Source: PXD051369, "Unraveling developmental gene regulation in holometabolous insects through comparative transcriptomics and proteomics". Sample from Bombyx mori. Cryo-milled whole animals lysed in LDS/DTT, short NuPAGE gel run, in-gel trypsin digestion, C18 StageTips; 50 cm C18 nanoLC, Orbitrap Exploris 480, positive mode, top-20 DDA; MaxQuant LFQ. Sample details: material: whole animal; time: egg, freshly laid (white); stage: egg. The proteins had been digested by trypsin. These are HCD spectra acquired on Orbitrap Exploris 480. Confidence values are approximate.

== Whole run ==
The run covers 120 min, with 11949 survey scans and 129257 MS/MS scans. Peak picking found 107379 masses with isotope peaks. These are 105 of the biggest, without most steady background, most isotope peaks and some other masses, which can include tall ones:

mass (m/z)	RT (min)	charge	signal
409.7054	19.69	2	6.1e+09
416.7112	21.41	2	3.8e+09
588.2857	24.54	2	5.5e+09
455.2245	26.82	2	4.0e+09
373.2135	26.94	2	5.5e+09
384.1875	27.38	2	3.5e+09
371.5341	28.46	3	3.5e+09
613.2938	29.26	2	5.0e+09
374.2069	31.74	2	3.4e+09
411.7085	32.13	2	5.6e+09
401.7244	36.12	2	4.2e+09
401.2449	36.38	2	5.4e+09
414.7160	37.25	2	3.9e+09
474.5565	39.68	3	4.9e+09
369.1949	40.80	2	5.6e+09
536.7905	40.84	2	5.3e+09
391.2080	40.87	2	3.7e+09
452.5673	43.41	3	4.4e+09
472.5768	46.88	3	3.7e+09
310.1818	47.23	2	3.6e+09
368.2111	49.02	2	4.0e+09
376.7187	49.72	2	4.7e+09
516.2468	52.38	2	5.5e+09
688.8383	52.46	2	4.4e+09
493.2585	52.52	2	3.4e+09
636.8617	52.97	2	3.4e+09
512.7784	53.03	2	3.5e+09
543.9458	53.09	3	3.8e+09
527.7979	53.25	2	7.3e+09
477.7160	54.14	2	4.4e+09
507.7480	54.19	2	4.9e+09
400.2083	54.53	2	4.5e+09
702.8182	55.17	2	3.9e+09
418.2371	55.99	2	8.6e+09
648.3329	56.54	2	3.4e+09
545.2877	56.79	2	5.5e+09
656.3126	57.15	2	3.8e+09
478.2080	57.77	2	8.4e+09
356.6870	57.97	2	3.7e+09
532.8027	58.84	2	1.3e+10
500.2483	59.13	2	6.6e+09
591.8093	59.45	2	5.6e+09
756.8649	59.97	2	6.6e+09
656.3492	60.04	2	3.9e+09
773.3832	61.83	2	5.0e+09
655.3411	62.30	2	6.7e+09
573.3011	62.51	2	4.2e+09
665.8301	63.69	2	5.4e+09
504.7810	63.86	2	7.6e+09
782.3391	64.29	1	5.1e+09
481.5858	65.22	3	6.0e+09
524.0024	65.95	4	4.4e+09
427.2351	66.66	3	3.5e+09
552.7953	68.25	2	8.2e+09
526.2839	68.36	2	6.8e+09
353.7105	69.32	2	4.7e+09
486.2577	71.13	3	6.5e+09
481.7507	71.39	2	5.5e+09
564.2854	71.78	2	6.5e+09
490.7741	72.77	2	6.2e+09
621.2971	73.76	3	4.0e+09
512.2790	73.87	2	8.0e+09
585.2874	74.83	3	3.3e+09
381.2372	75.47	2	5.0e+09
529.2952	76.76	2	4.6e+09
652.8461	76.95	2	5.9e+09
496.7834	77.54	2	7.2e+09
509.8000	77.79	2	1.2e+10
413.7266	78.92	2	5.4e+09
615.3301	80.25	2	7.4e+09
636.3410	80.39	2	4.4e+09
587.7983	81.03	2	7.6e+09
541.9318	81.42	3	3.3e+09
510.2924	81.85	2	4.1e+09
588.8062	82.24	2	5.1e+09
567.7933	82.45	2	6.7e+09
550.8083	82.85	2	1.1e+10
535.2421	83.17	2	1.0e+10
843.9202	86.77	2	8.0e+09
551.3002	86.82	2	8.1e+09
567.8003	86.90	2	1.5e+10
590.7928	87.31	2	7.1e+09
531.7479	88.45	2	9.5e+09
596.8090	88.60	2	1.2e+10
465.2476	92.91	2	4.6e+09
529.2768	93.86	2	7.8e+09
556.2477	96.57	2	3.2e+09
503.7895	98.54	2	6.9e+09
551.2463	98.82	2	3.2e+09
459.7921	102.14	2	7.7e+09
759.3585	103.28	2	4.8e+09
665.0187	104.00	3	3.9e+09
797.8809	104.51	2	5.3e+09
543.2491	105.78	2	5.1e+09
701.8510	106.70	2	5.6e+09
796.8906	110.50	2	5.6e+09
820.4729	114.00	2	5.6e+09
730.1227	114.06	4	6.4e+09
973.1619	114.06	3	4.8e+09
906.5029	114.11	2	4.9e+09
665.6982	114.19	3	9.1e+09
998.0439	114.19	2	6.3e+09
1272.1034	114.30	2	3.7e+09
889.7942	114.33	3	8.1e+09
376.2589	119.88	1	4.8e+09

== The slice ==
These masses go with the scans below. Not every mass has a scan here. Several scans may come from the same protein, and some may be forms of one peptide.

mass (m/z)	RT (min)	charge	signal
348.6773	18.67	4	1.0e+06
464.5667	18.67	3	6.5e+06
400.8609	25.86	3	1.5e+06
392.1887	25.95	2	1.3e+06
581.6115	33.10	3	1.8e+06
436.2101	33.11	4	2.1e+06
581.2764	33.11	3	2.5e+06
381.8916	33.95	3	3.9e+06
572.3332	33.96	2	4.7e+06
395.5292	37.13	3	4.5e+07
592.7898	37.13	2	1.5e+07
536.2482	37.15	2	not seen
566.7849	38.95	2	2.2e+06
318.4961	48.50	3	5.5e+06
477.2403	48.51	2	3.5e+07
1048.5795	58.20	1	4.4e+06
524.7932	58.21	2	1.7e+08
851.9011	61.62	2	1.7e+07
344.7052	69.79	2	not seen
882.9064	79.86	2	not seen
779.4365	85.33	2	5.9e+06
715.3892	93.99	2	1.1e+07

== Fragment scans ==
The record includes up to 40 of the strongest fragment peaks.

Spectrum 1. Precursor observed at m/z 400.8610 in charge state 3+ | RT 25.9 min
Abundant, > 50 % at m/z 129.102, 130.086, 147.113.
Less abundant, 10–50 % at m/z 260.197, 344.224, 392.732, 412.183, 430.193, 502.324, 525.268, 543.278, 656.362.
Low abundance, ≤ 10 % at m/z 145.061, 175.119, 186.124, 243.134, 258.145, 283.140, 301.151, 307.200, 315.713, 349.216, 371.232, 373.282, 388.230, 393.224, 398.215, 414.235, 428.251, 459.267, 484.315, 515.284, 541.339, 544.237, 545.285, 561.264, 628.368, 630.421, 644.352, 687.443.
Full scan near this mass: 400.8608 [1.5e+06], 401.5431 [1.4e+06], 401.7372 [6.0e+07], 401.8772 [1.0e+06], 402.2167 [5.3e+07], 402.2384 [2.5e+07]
Interpreted peaks:
- 147.11: y1+ +K
- 561.26: y7+
- 544.24: y11++
- 129.10: y1-H2O+
- 130.09: y1-NH3+
- 186.12: y2-H2O+
- 301.15: y4-NH3+
Shortlist: {"LM[Oxidation]ELHGEGGGGK": "90%"}
Source protein: Small ribosomal subunit protein eS1 (Q64FN2)

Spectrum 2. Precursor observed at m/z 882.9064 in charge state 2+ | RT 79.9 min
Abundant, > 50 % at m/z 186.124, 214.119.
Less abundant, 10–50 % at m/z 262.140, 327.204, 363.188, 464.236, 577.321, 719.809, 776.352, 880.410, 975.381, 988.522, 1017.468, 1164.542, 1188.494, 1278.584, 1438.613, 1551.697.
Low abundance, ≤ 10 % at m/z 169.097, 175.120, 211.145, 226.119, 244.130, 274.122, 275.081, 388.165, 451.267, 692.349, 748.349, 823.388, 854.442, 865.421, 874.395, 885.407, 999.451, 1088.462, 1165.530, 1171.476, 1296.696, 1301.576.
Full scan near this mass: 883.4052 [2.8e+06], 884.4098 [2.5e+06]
Interpreted peaks:
- 262.14: y2+ +DK
- 363.19: y3+ +T
- 464.24: y4+ +T
- 577.32: y5+ +L
- 692.35: y6+ +D
- 823.39: y7+ +M
- 880.41: y8+ +G
- 1017.47: y9+ +H
- 1164.54: y10+ +F
- 1278.58: y11+ +N
- 1438.61: y12+ +C[Carbamidomethyl]
- 719.81: y12++
- 1551.70: y13+ +L
- 776.35: y13++
- 214.12: b2+ +NV
- 327.20: b3+ +L
- 748.35: b6+ +C[Carbamidomethyl]NF
- 885.41: b7+ +H
- 1188.49: b10+ +GMD
- 1301.58: b11+ +L
- 244.13: y2-H2O+
- 999.45: y9-H2O+
- 1171.48: b10-NH3+
- 186.12: a2+
- 874.40: prec-NH3++
- 274.12: internal-LC[Carbamidomethyl]
- 275.08: internal-C[Carbamidomethyl]N
- 388.17: internal-LC[Carbamidomethyl]N
Shortlist: {"NVLC[Carbamidomethyl]NFHGMDLTTDK": "99%"}
Source protein: Small ribosomal subunit protein eS1 (Q64FN2)

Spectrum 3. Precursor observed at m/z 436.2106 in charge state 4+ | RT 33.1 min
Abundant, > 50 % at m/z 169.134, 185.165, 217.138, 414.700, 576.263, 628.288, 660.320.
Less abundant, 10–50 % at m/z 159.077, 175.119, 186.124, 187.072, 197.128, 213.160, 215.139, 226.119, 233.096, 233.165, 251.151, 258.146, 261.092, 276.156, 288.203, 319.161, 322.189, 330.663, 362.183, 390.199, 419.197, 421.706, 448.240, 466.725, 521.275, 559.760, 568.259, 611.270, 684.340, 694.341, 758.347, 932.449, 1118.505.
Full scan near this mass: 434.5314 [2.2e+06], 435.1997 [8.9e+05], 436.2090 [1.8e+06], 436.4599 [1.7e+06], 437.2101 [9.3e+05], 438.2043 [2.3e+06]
Interpreted peaks:
- 319.16: y3+ +GDK
- 390.20: y4+ +A
- 576.26: y6+ +GE
- 932.45: y11+
- 466.73: y11++
- 1118.51: y13+ +GE
- 559.76: y13++
- 628.29: y14++ +H
- 419.20: y14+++
- 217.14: a2+
Shortlist: {"LMELHGEGGGGKGEAGDK": "90%"}
Source protein: Small ribosomal subunit protein eS1 (Q64FN2)

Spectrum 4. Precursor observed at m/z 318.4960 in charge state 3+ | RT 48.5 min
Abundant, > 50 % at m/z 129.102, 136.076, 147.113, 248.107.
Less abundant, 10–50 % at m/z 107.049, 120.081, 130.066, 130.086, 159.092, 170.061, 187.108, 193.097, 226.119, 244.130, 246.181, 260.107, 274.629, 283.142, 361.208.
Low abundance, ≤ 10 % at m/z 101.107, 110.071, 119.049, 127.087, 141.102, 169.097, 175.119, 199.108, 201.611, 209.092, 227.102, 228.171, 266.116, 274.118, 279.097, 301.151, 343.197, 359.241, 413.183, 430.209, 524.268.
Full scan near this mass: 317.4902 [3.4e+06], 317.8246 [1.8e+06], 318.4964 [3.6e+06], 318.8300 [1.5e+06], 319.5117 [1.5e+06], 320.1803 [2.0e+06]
Interpreted peaks:
- 147.11: y1+ +K
- 246.18: y2+ +V
- 361.21: y3+ +D
- 524.27: y4+ +Y
- 244.13: b2+ +KD
- 430.21: b3+ +W
- 129.10: y1-H2O+
- 130.09: y1-NH3+
- 228.17: y2-H2O+
- 343.20: y3-H2O+
- 226.12: b2-H2O+
- 227.10: b2-NH3+
- 413.18: b3-NH3+
- 101.11: a1+
- 279.10: internal-YD
- 136.08: immonium Y
- 159.09: immonium W
Shortlist: {"KDWYDVK": "99%"}
Source protein: Small ribosomal subunit protein eS1 (Q64FN2)

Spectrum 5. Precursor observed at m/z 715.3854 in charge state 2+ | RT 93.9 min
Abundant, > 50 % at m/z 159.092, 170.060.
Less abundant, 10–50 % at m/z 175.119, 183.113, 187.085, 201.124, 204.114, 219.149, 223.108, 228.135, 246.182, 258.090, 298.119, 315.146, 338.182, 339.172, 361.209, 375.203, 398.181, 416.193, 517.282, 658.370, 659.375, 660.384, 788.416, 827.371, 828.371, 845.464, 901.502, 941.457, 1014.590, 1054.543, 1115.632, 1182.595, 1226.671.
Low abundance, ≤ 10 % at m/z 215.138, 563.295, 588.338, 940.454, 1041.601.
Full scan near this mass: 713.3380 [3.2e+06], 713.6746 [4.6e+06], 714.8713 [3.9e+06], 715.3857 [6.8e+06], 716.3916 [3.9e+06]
Interpreted peaks:
- 246.18: y2+ +VK
- 361.21: y3+ +D
- 588.34: y5+ +NI
- 659.38: y6+ +A
- 788.42: y7+ +E
- 901.50: y8+ +I
- 1014.59: y9+ +L
- 1115.63: y10+ +T
- 315.15: b2+ +WQ
- 416.19: b3+ +T
- 1226.67: y11-NH3+
- 298.12: b2-NH3+
- 398.18: b3-H2O+
- 215.14: internal-TL
- 228.14: internal-NI
- 159.09: immonium W
Shortlist: {"WQTLIEANIDVK": "99%"}
Source protein: Small ribosomal subunit protein eS1 (Q64FN2)

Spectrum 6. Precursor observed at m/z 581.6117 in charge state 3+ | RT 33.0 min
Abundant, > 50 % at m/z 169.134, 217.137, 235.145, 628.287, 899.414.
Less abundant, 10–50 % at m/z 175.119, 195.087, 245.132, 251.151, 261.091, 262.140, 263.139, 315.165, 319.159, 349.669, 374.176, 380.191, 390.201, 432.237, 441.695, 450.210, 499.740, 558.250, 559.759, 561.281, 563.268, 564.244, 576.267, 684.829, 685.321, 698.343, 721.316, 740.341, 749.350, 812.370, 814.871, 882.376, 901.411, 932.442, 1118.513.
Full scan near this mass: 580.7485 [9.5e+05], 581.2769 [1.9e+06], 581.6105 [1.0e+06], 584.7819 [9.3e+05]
Interpreted peaks:
- 262.14: y2+ +DK
- 319.16: y3+ +G
- 390.20: y4+ +A
- 576.27: y6+ +GE
- 932.44: y11+
- 1118.51: y13+ +GE
- 559.76: y13++
- 628.29: y14++ +H
- 684.83: y15++ +L
- 749.35: y16++ +E
- 814.87: y17++ +M
- 245.13: b2+ +LM
- 374.18: b3+ +E
- 558.25: y6-H2O+
- 740.34: y16-H2O++
- 217.14: a2+
- 195.09: internal-HG
- 251.15: internal-LH
- 261.09: internal-ME
- 315.17: internal-KGE
- 380.19: internal-ELH
Shortlist: {"LMELHGEGGGGKGEAGDK via the M+1 peak": "99%"}
Source protein: Small ribosomal subunit protein eS1 (Q64FN2)

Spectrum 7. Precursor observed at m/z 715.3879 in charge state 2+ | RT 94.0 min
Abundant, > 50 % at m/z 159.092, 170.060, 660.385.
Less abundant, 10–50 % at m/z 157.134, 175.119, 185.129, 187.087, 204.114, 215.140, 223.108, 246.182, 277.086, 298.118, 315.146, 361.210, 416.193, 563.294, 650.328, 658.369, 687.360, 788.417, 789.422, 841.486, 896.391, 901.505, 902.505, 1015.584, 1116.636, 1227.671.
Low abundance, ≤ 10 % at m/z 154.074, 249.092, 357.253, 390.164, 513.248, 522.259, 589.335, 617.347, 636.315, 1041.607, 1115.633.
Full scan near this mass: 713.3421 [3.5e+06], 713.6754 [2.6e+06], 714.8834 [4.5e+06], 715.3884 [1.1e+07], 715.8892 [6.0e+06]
Same precursor as scan 5 and at about the same time. Shared peaks include scan 5's b2+, b3+, y2+, y3+, y7+, y8+ and y10+.
Interpreted peaks:
- 246.18: y2+ +VK
- 361.21: y3+ +D
- 788.42: y7+
- 901.51: y8+ +I
- 1115.63: y10+ +TL
- 315.15: b2+ +WQ
- 416.19: b3+ +T
- 298.12: b2-NH3+
- 159.09: immonium W
Shortlist: {"WQTLIEANIDVK": "99%"}
Source protein: Small ribosomal subunit protein eS1 (Q64FN2)

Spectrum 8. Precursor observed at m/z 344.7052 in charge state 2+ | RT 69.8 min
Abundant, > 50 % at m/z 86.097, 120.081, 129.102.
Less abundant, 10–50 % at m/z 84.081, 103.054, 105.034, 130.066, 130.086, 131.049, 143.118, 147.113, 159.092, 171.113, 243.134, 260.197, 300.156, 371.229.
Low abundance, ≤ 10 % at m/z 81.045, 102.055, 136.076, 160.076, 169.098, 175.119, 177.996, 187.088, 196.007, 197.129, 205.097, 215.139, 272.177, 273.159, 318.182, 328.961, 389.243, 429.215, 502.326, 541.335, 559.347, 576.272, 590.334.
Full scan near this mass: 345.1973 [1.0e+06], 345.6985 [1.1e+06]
Interpreted peaks: no assignments
Shortlist: no peptide assigned

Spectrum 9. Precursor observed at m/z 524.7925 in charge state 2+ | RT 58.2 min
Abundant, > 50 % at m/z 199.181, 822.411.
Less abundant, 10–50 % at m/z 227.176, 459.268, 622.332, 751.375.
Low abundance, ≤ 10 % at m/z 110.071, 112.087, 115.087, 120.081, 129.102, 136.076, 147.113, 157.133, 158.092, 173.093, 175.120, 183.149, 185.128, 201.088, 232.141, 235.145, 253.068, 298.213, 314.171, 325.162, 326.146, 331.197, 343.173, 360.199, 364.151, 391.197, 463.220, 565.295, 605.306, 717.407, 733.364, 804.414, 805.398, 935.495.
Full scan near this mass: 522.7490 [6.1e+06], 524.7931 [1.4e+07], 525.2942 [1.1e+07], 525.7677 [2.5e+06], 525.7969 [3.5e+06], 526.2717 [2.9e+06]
Interpreted peaks:
- 175.12: y1+ +R
- 232.14: y2+ +G
- 360.20: y3+ +Q
- 459.27: y4+ +V
- 622.33: y5+ +Y
- 751.38: y6+ +E
- 822.41: y7+ +A
- 935.50: y8+ +I
- 227.18: b2+ +LI
- 298.21: b3+ +A
- 158.09: y1-NH3+
- 343.17: y3-NH3+
- 605.31: y5-NH3+
- 733.36: y6-H2O+
- 199.18: a2+
- 157.13: internal-IA-CO
- 173.09: internal-AE-CO
- 185.13: internal-IA
- 201.09: internal-AE
- 314.17: internal-IAE
- 364.15: internal-AEY
- 391.20: internal-YVQ
- 463.22: internal-AEYV
- 112.09: immonium R-NH3
- 136.08: immonium Y
Shortlist: {"LIAEYVQGR": "99%"}
Source protein: Small ribosomal subunit protein eS1 (Q64FN2)

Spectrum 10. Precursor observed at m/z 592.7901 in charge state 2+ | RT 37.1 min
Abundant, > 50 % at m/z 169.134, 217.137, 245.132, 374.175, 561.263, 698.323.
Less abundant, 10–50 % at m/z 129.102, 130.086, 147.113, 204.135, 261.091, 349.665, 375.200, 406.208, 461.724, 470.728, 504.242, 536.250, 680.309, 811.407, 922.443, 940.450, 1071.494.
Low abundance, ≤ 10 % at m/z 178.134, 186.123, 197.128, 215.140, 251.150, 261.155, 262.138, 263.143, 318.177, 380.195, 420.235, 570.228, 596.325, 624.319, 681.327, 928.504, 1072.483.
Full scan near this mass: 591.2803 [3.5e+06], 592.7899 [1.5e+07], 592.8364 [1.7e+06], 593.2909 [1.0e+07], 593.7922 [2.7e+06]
Relative to scan 1, this peptide measures about 16.00 Da lighter. The peaks in common include that scan's y1+ and y7+. Moved by the same mass, divided by the ion's charge: scan 1's y11++ to 536.25.
Interpreted peaks:
- 147.11: y1+ +K
- 204.14: y2+ +G
- 261.16: y3+ +G
- 318.18: y4+ +G
- 375.20: y5+ +G
- 504.24: y6+ +E
- 561.26: y7+ +G
- 698.32: y8+ +H
- 349.67: y8++
- 811.41: y9+ +L
- 406.21: y9++
- 940.45: y10+ +E
- 470.73: y10++
- 1071.49: y11+ +M
- 536.25: y11++
- 245.13: b2+ +LM
- 374.18: b3+ +E
- 624.32: b5+ +LH
- 129.10: y1-H2O+
- 130.09: y1-NH3+
- 186.12: y2-H2O+
- 680.31: y8-H2O+
- 922.44: y10-H2O+
- 461.72: y10-H2O++
- 217.14: a2+
- 596.33: a5+
- 251.15: internal-LH
- 261.09: internal-ME
- 380.20: internal-ELH
Shortlist: {"LMELHGEGGGGK": "99%"}
Source protein: Small ribosomal subunit protein eS1 (Q64FN2)

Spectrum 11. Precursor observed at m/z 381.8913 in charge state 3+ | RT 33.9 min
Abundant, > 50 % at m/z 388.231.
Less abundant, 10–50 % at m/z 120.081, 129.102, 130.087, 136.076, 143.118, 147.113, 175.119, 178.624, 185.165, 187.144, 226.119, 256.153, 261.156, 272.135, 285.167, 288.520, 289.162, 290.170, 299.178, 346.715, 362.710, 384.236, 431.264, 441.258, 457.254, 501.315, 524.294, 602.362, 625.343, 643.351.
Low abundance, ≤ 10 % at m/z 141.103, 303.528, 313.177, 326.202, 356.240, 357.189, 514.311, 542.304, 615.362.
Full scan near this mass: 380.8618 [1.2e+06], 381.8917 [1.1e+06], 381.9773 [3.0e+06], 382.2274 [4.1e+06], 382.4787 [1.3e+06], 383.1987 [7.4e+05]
Interpreted peaks:
- 175.12: y1+ +R
- 289.16: y2+ +N
- 388.23: y3+ +V
- 501.32: y4+ +L
- 602.36: y5+ +T
- 285.17: b2+ +RQ
- 384.24: b3+ +V
- 441.26: b4+ +G
- 542.30: b5+ +T
- 643.35: b6+ +T
- 272.14: y2-NH3+
- 524.29: b5-H2O+
- 625.34: b6-H2O+
- 313.18: b6-H2O++
- 356.24: a3+
- 514.31: a5+
- 615.36: a6+
Shortlist: {"RQVGTTLVNR": "99%"}
Source protein: Small ribosomal subunit protein eS1 (Q64FN2)

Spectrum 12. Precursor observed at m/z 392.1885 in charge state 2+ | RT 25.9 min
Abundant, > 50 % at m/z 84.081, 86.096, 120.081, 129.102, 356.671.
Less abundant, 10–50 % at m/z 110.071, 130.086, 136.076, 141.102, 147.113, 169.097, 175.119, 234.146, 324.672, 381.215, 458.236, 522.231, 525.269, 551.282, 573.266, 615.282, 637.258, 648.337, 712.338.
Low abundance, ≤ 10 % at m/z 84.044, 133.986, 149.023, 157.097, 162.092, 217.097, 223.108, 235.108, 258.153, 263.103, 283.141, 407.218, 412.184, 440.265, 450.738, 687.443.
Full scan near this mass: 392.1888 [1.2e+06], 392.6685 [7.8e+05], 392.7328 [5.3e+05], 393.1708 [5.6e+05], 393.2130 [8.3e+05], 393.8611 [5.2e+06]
Interpreted peaks:
- 147.11: y1+ +K
- 234.15: y2+ +S
- 381.22: y3+ +F
- 615.28: y5+ +SM[Oxidation]
- 712.34: y6+ +P
- 356.67: y6++
- 169.10: b2+ +AP
- 637.26: b6+
- 129.10: y1-H2O+
- 130.09: y1-NH3+
- 551.28: y5-CH4SO+
- 648.34: y6-CH4SO+
- 324.67: y6-CH4SO++
- 573.27: b6-CH4SO+
- 141.10: a2+
- 217.10: internal-FS-H2O
- 235.11: internal-FS
- 84.08: immonium K-NH3
- 120.08: immonium F
Shortlist: {"APSM[Oxidation]FSK": "99%"}
Source protein: Small ribosomal subunit protein eS1 (Q64FN2)

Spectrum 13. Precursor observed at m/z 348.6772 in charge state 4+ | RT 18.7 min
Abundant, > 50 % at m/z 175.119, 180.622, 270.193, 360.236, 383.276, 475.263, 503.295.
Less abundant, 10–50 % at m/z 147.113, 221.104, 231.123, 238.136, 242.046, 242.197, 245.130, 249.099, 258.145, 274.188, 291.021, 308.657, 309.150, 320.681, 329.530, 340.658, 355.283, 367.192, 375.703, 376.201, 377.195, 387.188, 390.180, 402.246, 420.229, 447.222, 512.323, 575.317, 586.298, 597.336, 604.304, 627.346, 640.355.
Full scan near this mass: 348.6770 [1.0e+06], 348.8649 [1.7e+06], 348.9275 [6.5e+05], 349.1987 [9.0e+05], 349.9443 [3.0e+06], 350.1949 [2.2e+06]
Interpreted peaks:
- 175.12: y1+ +R
- 274.19: y2+ +V
- 402.25: y3+ +Q
- 503.30: y4+ +T
- 640.36: y5+ +H
- 320.68: y5++
- 420.23: y7++ +AQ
- 390.18: b3+ +KTC[Carbamidomethyl]
- 375.70: y6-H2O++
- 376.20: y6-NH3++
Shortlist: {"KTC[Carbamidomethyl]YAQHTQVR": "99%"}
Source protein: Small ribosomal subunit protein eS1 (Q64FN2)

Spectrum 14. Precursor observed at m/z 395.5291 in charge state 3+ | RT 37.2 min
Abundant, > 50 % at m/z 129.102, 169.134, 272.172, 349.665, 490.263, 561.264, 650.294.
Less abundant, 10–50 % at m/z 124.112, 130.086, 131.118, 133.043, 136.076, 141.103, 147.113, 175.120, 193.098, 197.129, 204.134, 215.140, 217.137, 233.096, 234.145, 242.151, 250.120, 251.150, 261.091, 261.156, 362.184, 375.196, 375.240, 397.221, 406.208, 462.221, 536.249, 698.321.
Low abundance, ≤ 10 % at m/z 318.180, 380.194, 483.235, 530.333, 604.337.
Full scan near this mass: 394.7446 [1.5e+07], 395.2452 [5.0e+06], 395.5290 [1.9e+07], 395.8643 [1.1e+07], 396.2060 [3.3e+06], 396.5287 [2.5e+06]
The same neutral mass as scan 10, at another charge and at about the same time. The peaks in common include that scan's y3+, y4+, y5+, y7+, y8+, y8++, y9++ and y11++.
Interpreted peaks:
- 147.11: y1+ +K
- 204.13: y2+ +G
- 261.16: y3+ +G
- 318.18: y4+ +G
- 375.20: y5+ +G
- 561.26: y7+ +GE
- 698.32: y8+ +H
- 349.67: y8++
- 406.21: y9++ +L
- 536.25: y11++ +ME
- 129.10: y1-H2O+
- 130.09: y1-NH3+
- 217.14: a2+
- 362.18: internal-ELH-H2O
- 380.19: internal-ELH
Shortlist: {"LMELHGEGGGGK": "99%"}
Source protein: Small ribosomal subunit protein eS1 (Q64FN2)

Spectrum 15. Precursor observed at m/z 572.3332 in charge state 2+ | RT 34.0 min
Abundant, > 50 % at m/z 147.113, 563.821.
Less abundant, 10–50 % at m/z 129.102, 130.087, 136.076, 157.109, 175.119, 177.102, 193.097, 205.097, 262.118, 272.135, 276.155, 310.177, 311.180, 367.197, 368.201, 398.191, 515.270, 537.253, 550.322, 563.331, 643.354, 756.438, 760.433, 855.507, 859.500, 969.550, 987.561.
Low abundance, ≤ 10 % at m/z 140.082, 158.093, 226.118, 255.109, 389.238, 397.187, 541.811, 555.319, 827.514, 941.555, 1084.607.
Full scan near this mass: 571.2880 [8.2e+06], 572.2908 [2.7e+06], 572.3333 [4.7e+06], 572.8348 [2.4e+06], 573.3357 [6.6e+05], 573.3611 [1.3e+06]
Interpreted peaks:
- 175.12: y1+ +R
- 760.43: y7+
- 859.50: y8+ +V
- 987.56: y9+ +Q
- 643.35: b6+
- 756.44: b7+ +L
- 855.51: b8+ +V
- 969.55: b9+ +N
- 157.11: y1-H2O+
- 158.09: y1-NH3+
- 272.14: y2-NH3+
- 827.51: a8+
- 941.56: a9+
- 563.33: prec-H2O++
- 563.82: prec-NH3++
Shortlist: {"RQVGTTLVNR": "99%"}
Source protein: Small ribosomal subunit protein eS1 (Q64FN2)

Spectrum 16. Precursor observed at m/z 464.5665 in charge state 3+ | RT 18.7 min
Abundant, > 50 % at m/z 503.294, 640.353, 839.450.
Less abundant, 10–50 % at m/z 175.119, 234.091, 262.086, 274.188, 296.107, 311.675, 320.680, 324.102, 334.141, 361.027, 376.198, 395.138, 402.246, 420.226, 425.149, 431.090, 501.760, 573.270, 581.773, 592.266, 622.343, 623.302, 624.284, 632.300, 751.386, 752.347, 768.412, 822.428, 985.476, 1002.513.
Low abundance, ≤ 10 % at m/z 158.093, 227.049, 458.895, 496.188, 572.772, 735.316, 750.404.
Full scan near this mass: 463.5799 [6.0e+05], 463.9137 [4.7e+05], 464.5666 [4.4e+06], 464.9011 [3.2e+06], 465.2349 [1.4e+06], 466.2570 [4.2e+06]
The same neutral mass as scan 13, in a different charge state and at about the same time. Recurring here: that scan's y1+, y2+, y3+, y4+, y5+, y5++ and y7++.
Interpreted peaks:
- 175.12: y1+ +R
- 274.19: y2+ +V
- 402.25: y3+ +Q
- 503.29: y4+ +T
- 640.35: y5+ +H
- 320.68: y5++
- 768.41: y6+ +Q
- 839.45: y7+ +A
- 420.23: y7++
- 1002.51: y8+ +Y
- 501.76: y8++
- 581.77: y9++ +C[Carbamidomethyl]
- 632.30: y10++ +T
- 624.28: b5+
- 752.35: b6+ +Q
- 158.09: y1-NH3+
- 622.34: y5-H2O+
- 311.68: y5-H2O++
- 750.40: y6-H2O+
- 751.39: y6-NH3+
- 376.20: y6-NH3++
- 822.43: y7-NH3+
- 572.77: y9-H2O++
- 735.32: b6-NH3+
- 458.90: prec-NH3+++
- 234.09: internal-TC[Carbamidomethyl]-CO
- 262.09: internal-TC[Carbamidomethyl]
- 296.11: internal-C[Carbamidomethyl]Y-CO
- 324.10: internal-C[Carbamidomethyl]Y
- 395.14: internal-C[Carbamidomethyl]YA
- 425.15: internal-TC[Carbamidomethyl]Y
- 496.19: internal-TC[Carbamidomethyl]YA
Shortlist: {"KTC[Carbamidomethyl]YAQHTQVR": "99%"}
Source protein: Small ribosomal subunit protein eS1 (Q64FN2)

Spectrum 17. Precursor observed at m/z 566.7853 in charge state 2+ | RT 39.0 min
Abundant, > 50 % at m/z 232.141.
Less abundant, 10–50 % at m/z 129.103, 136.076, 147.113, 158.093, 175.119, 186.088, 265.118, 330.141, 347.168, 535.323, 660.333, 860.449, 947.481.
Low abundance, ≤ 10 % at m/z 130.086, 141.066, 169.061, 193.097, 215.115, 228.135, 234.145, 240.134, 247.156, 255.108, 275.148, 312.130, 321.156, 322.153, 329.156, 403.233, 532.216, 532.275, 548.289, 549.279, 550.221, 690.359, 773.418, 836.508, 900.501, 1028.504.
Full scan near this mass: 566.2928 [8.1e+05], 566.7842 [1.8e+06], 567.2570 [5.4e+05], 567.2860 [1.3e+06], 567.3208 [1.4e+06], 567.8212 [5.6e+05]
Interpreted peaks:
- 175.12: y1+ +R
- 403.23: y3+ +VE
- 532.28: y4+ +E
- 660.33: y5+ +Q
- 773.42: y6+ +L
- 860.45: y7+ +S
- 947.48: y8+ +S
- 186.09: b2+ +NA
- 322.15: y5-NH3++
- 169.06: b2-NH3+
- 255.11: b3-H2O+
- 158.09: a2+
Shortlist: {"NASSLQEVER": "99%"}
Source protein: Probable U2 small nuclear ribonucleoprotein A' (Q1HPT8)

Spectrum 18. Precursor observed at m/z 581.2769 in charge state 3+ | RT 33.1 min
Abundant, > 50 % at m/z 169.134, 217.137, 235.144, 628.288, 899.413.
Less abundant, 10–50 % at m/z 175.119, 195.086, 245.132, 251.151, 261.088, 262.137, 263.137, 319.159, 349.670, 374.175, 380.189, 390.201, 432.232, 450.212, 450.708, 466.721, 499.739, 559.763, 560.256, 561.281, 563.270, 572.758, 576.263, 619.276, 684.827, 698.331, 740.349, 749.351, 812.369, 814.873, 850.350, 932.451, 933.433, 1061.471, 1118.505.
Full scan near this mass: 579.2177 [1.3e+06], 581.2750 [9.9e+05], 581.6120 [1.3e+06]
The same neutral mass as scan 3, at another charge and at about the same time. Shared peaks include scan 3's y3+, y4+, y6+, y11+, y11++, y13+, y13++ and y14++.
Interpreted peaks:
- 262.14: y2+ +DK
- 319.16: y3+ +G
- 390.20: y4+ +A
- 576.26: y6+ +GE
- 932.45: y11+
- 466.72: y11++
- 1061.47: y12+ +E
- 1118.51: y13+ +G
- 559.76: y13++
- 628.29: y14++ +H
- 684.83: y15++ +L
- 749.35: y16++ +E
- 814.87: y17++ +M
- 245.13: b2+ +LM
- 374.18: b3+ +E
- 619.28: y14-H2O++
- 740.35: y16-H2O++
- 217.14: a2+
- 195.09: internal-HG
- 251.15: internal-LH
- 261.09: internal-ME
Shortlist: {"LMELHGEGGGGKGEAGDK": "99%"}
Source protein: Small ribosomal subunit protein eS1 (Q64FN2)

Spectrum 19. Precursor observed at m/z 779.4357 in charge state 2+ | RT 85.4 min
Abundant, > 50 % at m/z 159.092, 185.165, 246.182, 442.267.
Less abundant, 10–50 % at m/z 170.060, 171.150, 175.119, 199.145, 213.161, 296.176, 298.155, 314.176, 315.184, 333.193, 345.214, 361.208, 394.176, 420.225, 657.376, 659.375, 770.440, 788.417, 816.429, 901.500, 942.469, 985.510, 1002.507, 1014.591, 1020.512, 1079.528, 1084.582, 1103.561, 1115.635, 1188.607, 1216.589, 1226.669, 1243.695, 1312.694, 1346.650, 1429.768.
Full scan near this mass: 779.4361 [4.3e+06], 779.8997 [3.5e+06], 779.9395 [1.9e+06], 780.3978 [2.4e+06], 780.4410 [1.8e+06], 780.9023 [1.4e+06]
Compared with scan 7, this peptide measures about 128.10 Da heavier. The peaks in common include that scan's y2+, y3+, y7+, y8+ and y10+.
Interpreted peaks:
- 246.18: y2+ +VK
- 361.21: y3+ +D
- 659.38: y6+ +ANI
- 788.42: y7+ +E
- 901.50: y8+ +I
- 1014.59: y9+ +L
- 1115.64: y10+ +T
- 1243.70: y11+ +Q
- 1429.77: y12+ +W
- 315.18: b2+ +KW
- 657.38: b5+ +QTL
- 1084.58: b9+
- 1312.69: b11+ +ID
- 1226.67: y11-NH3+
- 298.16: b2-NH3+
- 770.44: prec-H2O++
- 159.09: immonium W
Shortlist: {"KWQTLIEANIDVK": "99%"}
Source protein: Small ribosomal subunit protein eS1 (Q64FN2)

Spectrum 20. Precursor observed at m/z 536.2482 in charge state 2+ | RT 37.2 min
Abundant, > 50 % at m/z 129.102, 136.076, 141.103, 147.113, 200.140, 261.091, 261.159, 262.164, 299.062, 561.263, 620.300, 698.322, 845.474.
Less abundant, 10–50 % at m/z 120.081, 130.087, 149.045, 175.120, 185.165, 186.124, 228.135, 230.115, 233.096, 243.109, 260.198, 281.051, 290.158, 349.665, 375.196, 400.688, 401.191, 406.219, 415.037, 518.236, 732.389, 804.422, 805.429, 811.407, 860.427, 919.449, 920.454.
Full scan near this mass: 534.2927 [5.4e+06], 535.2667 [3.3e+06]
Compared with scan 14, this peptide measures about 113.08 Da lighter. The peaks in common include scan 14's y1+, y3+, y5+, y7+, y8+ and y8++.
Interpreted peaks:
- 147.11: y1+ +K
- 261.16: y3+ +GG
- 375.20: y5+ +GG
- 561.26: y7+ +GE
- 698.32: y8+ +H
- 349.67: y8++
- 811.41: y9+ +L
- 261.09: b2+ +ME
- 129.10: y1-H2O+
- 130.09: y1-NH3+
- 186.12: y2-H2O+
- 233.10: a2+
Shortlist: {"MELHGEGGGGK": "99%"}
Source protein: Small ribosomal subunit protein eS1 (Q64FN2)

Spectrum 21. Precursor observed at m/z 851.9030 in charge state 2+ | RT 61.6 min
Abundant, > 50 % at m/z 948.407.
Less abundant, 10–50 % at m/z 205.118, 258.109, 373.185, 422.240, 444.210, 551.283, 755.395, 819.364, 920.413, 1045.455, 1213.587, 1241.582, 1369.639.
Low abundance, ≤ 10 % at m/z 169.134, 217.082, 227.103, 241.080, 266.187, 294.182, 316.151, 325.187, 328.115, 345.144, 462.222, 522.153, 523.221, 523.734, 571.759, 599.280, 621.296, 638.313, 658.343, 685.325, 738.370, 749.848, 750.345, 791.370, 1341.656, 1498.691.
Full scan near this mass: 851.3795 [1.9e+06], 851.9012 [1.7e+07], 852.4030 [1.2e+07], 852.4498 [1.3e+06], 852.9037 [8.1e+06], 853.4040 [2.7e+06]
Interpreted peaks:
- 205.12: y2+ +SV
- 462.22: y4+ +QE
- 658.34: y6+ +PV
- 755.40: y7+ +P
- 217.08: b2+ +SE
- 373.19: b3+ +R
- 599.28: b5+ +PE
- 819.36: b7+ +GY
- 948.41: b8+ +E
- 1045.46: b9+ +P
- 571.76: b10++ +P
- 1241.58: b11+ +V
- 621.30: b11++
- 1369.64: b12+ +Q
- 685.33: b12++
- 1498.69: b13+ +E
- 749.85: b13++
- 316.15: y3-H2O+
- 444.21: y4-H2O+
- 738.37: y7-NH3+
- 791.37: a7+
- 920.41: a8+
- 1213.59: a11+
- 227.10: internal-PE
- 258.11: internal-QE
- 294.18: internal-PPV
- 325.19: internal-PVQ
- 345.14: internal-QES
- 422.24: internal-PPVQ
- 551.28: internal-PPVQE
- 638.31: internal-PPVQES
- 750.35: b13++ isotope
Shortlist: {"SERPEGYEPPVQESV": "99%"}
Source protein: Small ribosomal subunit protein eS1 (Q64FN2)

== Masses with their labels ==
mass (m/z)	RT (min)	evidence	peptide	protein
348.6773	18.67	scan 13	KTC[Carbamidomethyl]YAQHTQVR	Small ribosomal subunit protein eS1 (Q64FN2)
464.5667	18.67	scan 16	KTC[Carbamidomethyl]YAQHTQVR	Small ribosomal subunit protein eS1 (Q64FN2)
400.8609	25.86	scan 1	LM[Oxidation]ELHGEGGGGK	Small ribosomal subunit protein eS1 (Q64FN2)
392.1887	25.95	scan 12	APSM[Oxidation]FSK	Small ribosomal subunit protein eS1 (Q64FN2)
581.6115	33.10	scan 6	LMELHGEGGGGKGEAGDK via the M+1 peak	Small ribosomal subunit protein eS1 (Q64FN2)
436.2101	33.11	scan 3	LMELHGEGGGGKGEAGDK	Small ribosomal subunit protein eS1 (Q64FN2)
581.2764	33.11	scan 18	LMELHGEGGGGKGEAGDK	Small ribosomal subunit protein eS1 (Q64FN2)
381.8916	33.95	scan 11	RQVGTTLVNR	Small ribosomal subunit protein eS1 (Q64FN2)
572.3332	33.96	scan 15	RQVGTTLVNR	Small ribosomal subunit protein eS1 (Q64FN2)
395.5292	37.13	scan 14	LMELHGEGGGGK	Small ribosomal subunit protein eS1 (Q64FN2)
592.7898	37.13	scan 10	LMELHGEGGGGK	Small ribosomal subunit protein eS1 (Q64FN2)
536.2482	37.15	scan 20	MELHGEGGGGK	Small ribosomal subunit protein eS1 (Q64FN2)
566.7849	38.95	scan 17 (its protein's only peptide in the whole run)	NASSLQEVER	Probable U2 small nuclear ribonucleoprotein A' (Q1HPT8) (rests on one peptide)
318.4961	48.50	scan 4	KDWYDVK	Small ribosomal subunit protein eS1 (Q64FN2)
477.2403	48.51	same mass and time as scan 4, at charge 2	KDWYDVK	Small ribosomal subunit protein eS1 (Q64FN2)
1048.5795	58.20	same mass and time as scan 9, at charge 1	LIAEYVQGR	Small ribosomal subunit protein eS1 (Q64FN2)
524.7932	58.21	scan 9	LIAEYVQGR	Small ribosomal subunit protein eS1 (Q64FN2)
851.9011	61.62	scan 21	SERPEGYEPPVQESV	Small ribosomal subunit protein eS1 (Q64FN2)
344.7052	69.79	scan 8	not assigned	-
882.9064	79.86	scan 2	NVLC[Carbamidomethyl]NFHGMDLTTDK	Small ribosomal subunit protein eS1 (Q64FN2)
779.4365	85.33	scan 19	KWQTLIEANIDVK	Small ribosomal subunit protein eS1 (Q64FN2)
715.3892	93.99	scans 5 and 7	WQTLIEANIDVK	Small ribosomal subunit protein eS1 (Q64FN2)

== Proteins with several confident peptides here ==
- Scans 1, 2, 3, 4, 5, 6, 7, 9, 10, 11, 12, 13, 14, 15, 16, 18, 19, 20 and 21: 12 peptides of Small ribosomal subunit protein eS1 (Q64FN2). These scans cover residues 28-51, 89-112, 119-131, 155-165 and 231-263 of its 263 residues.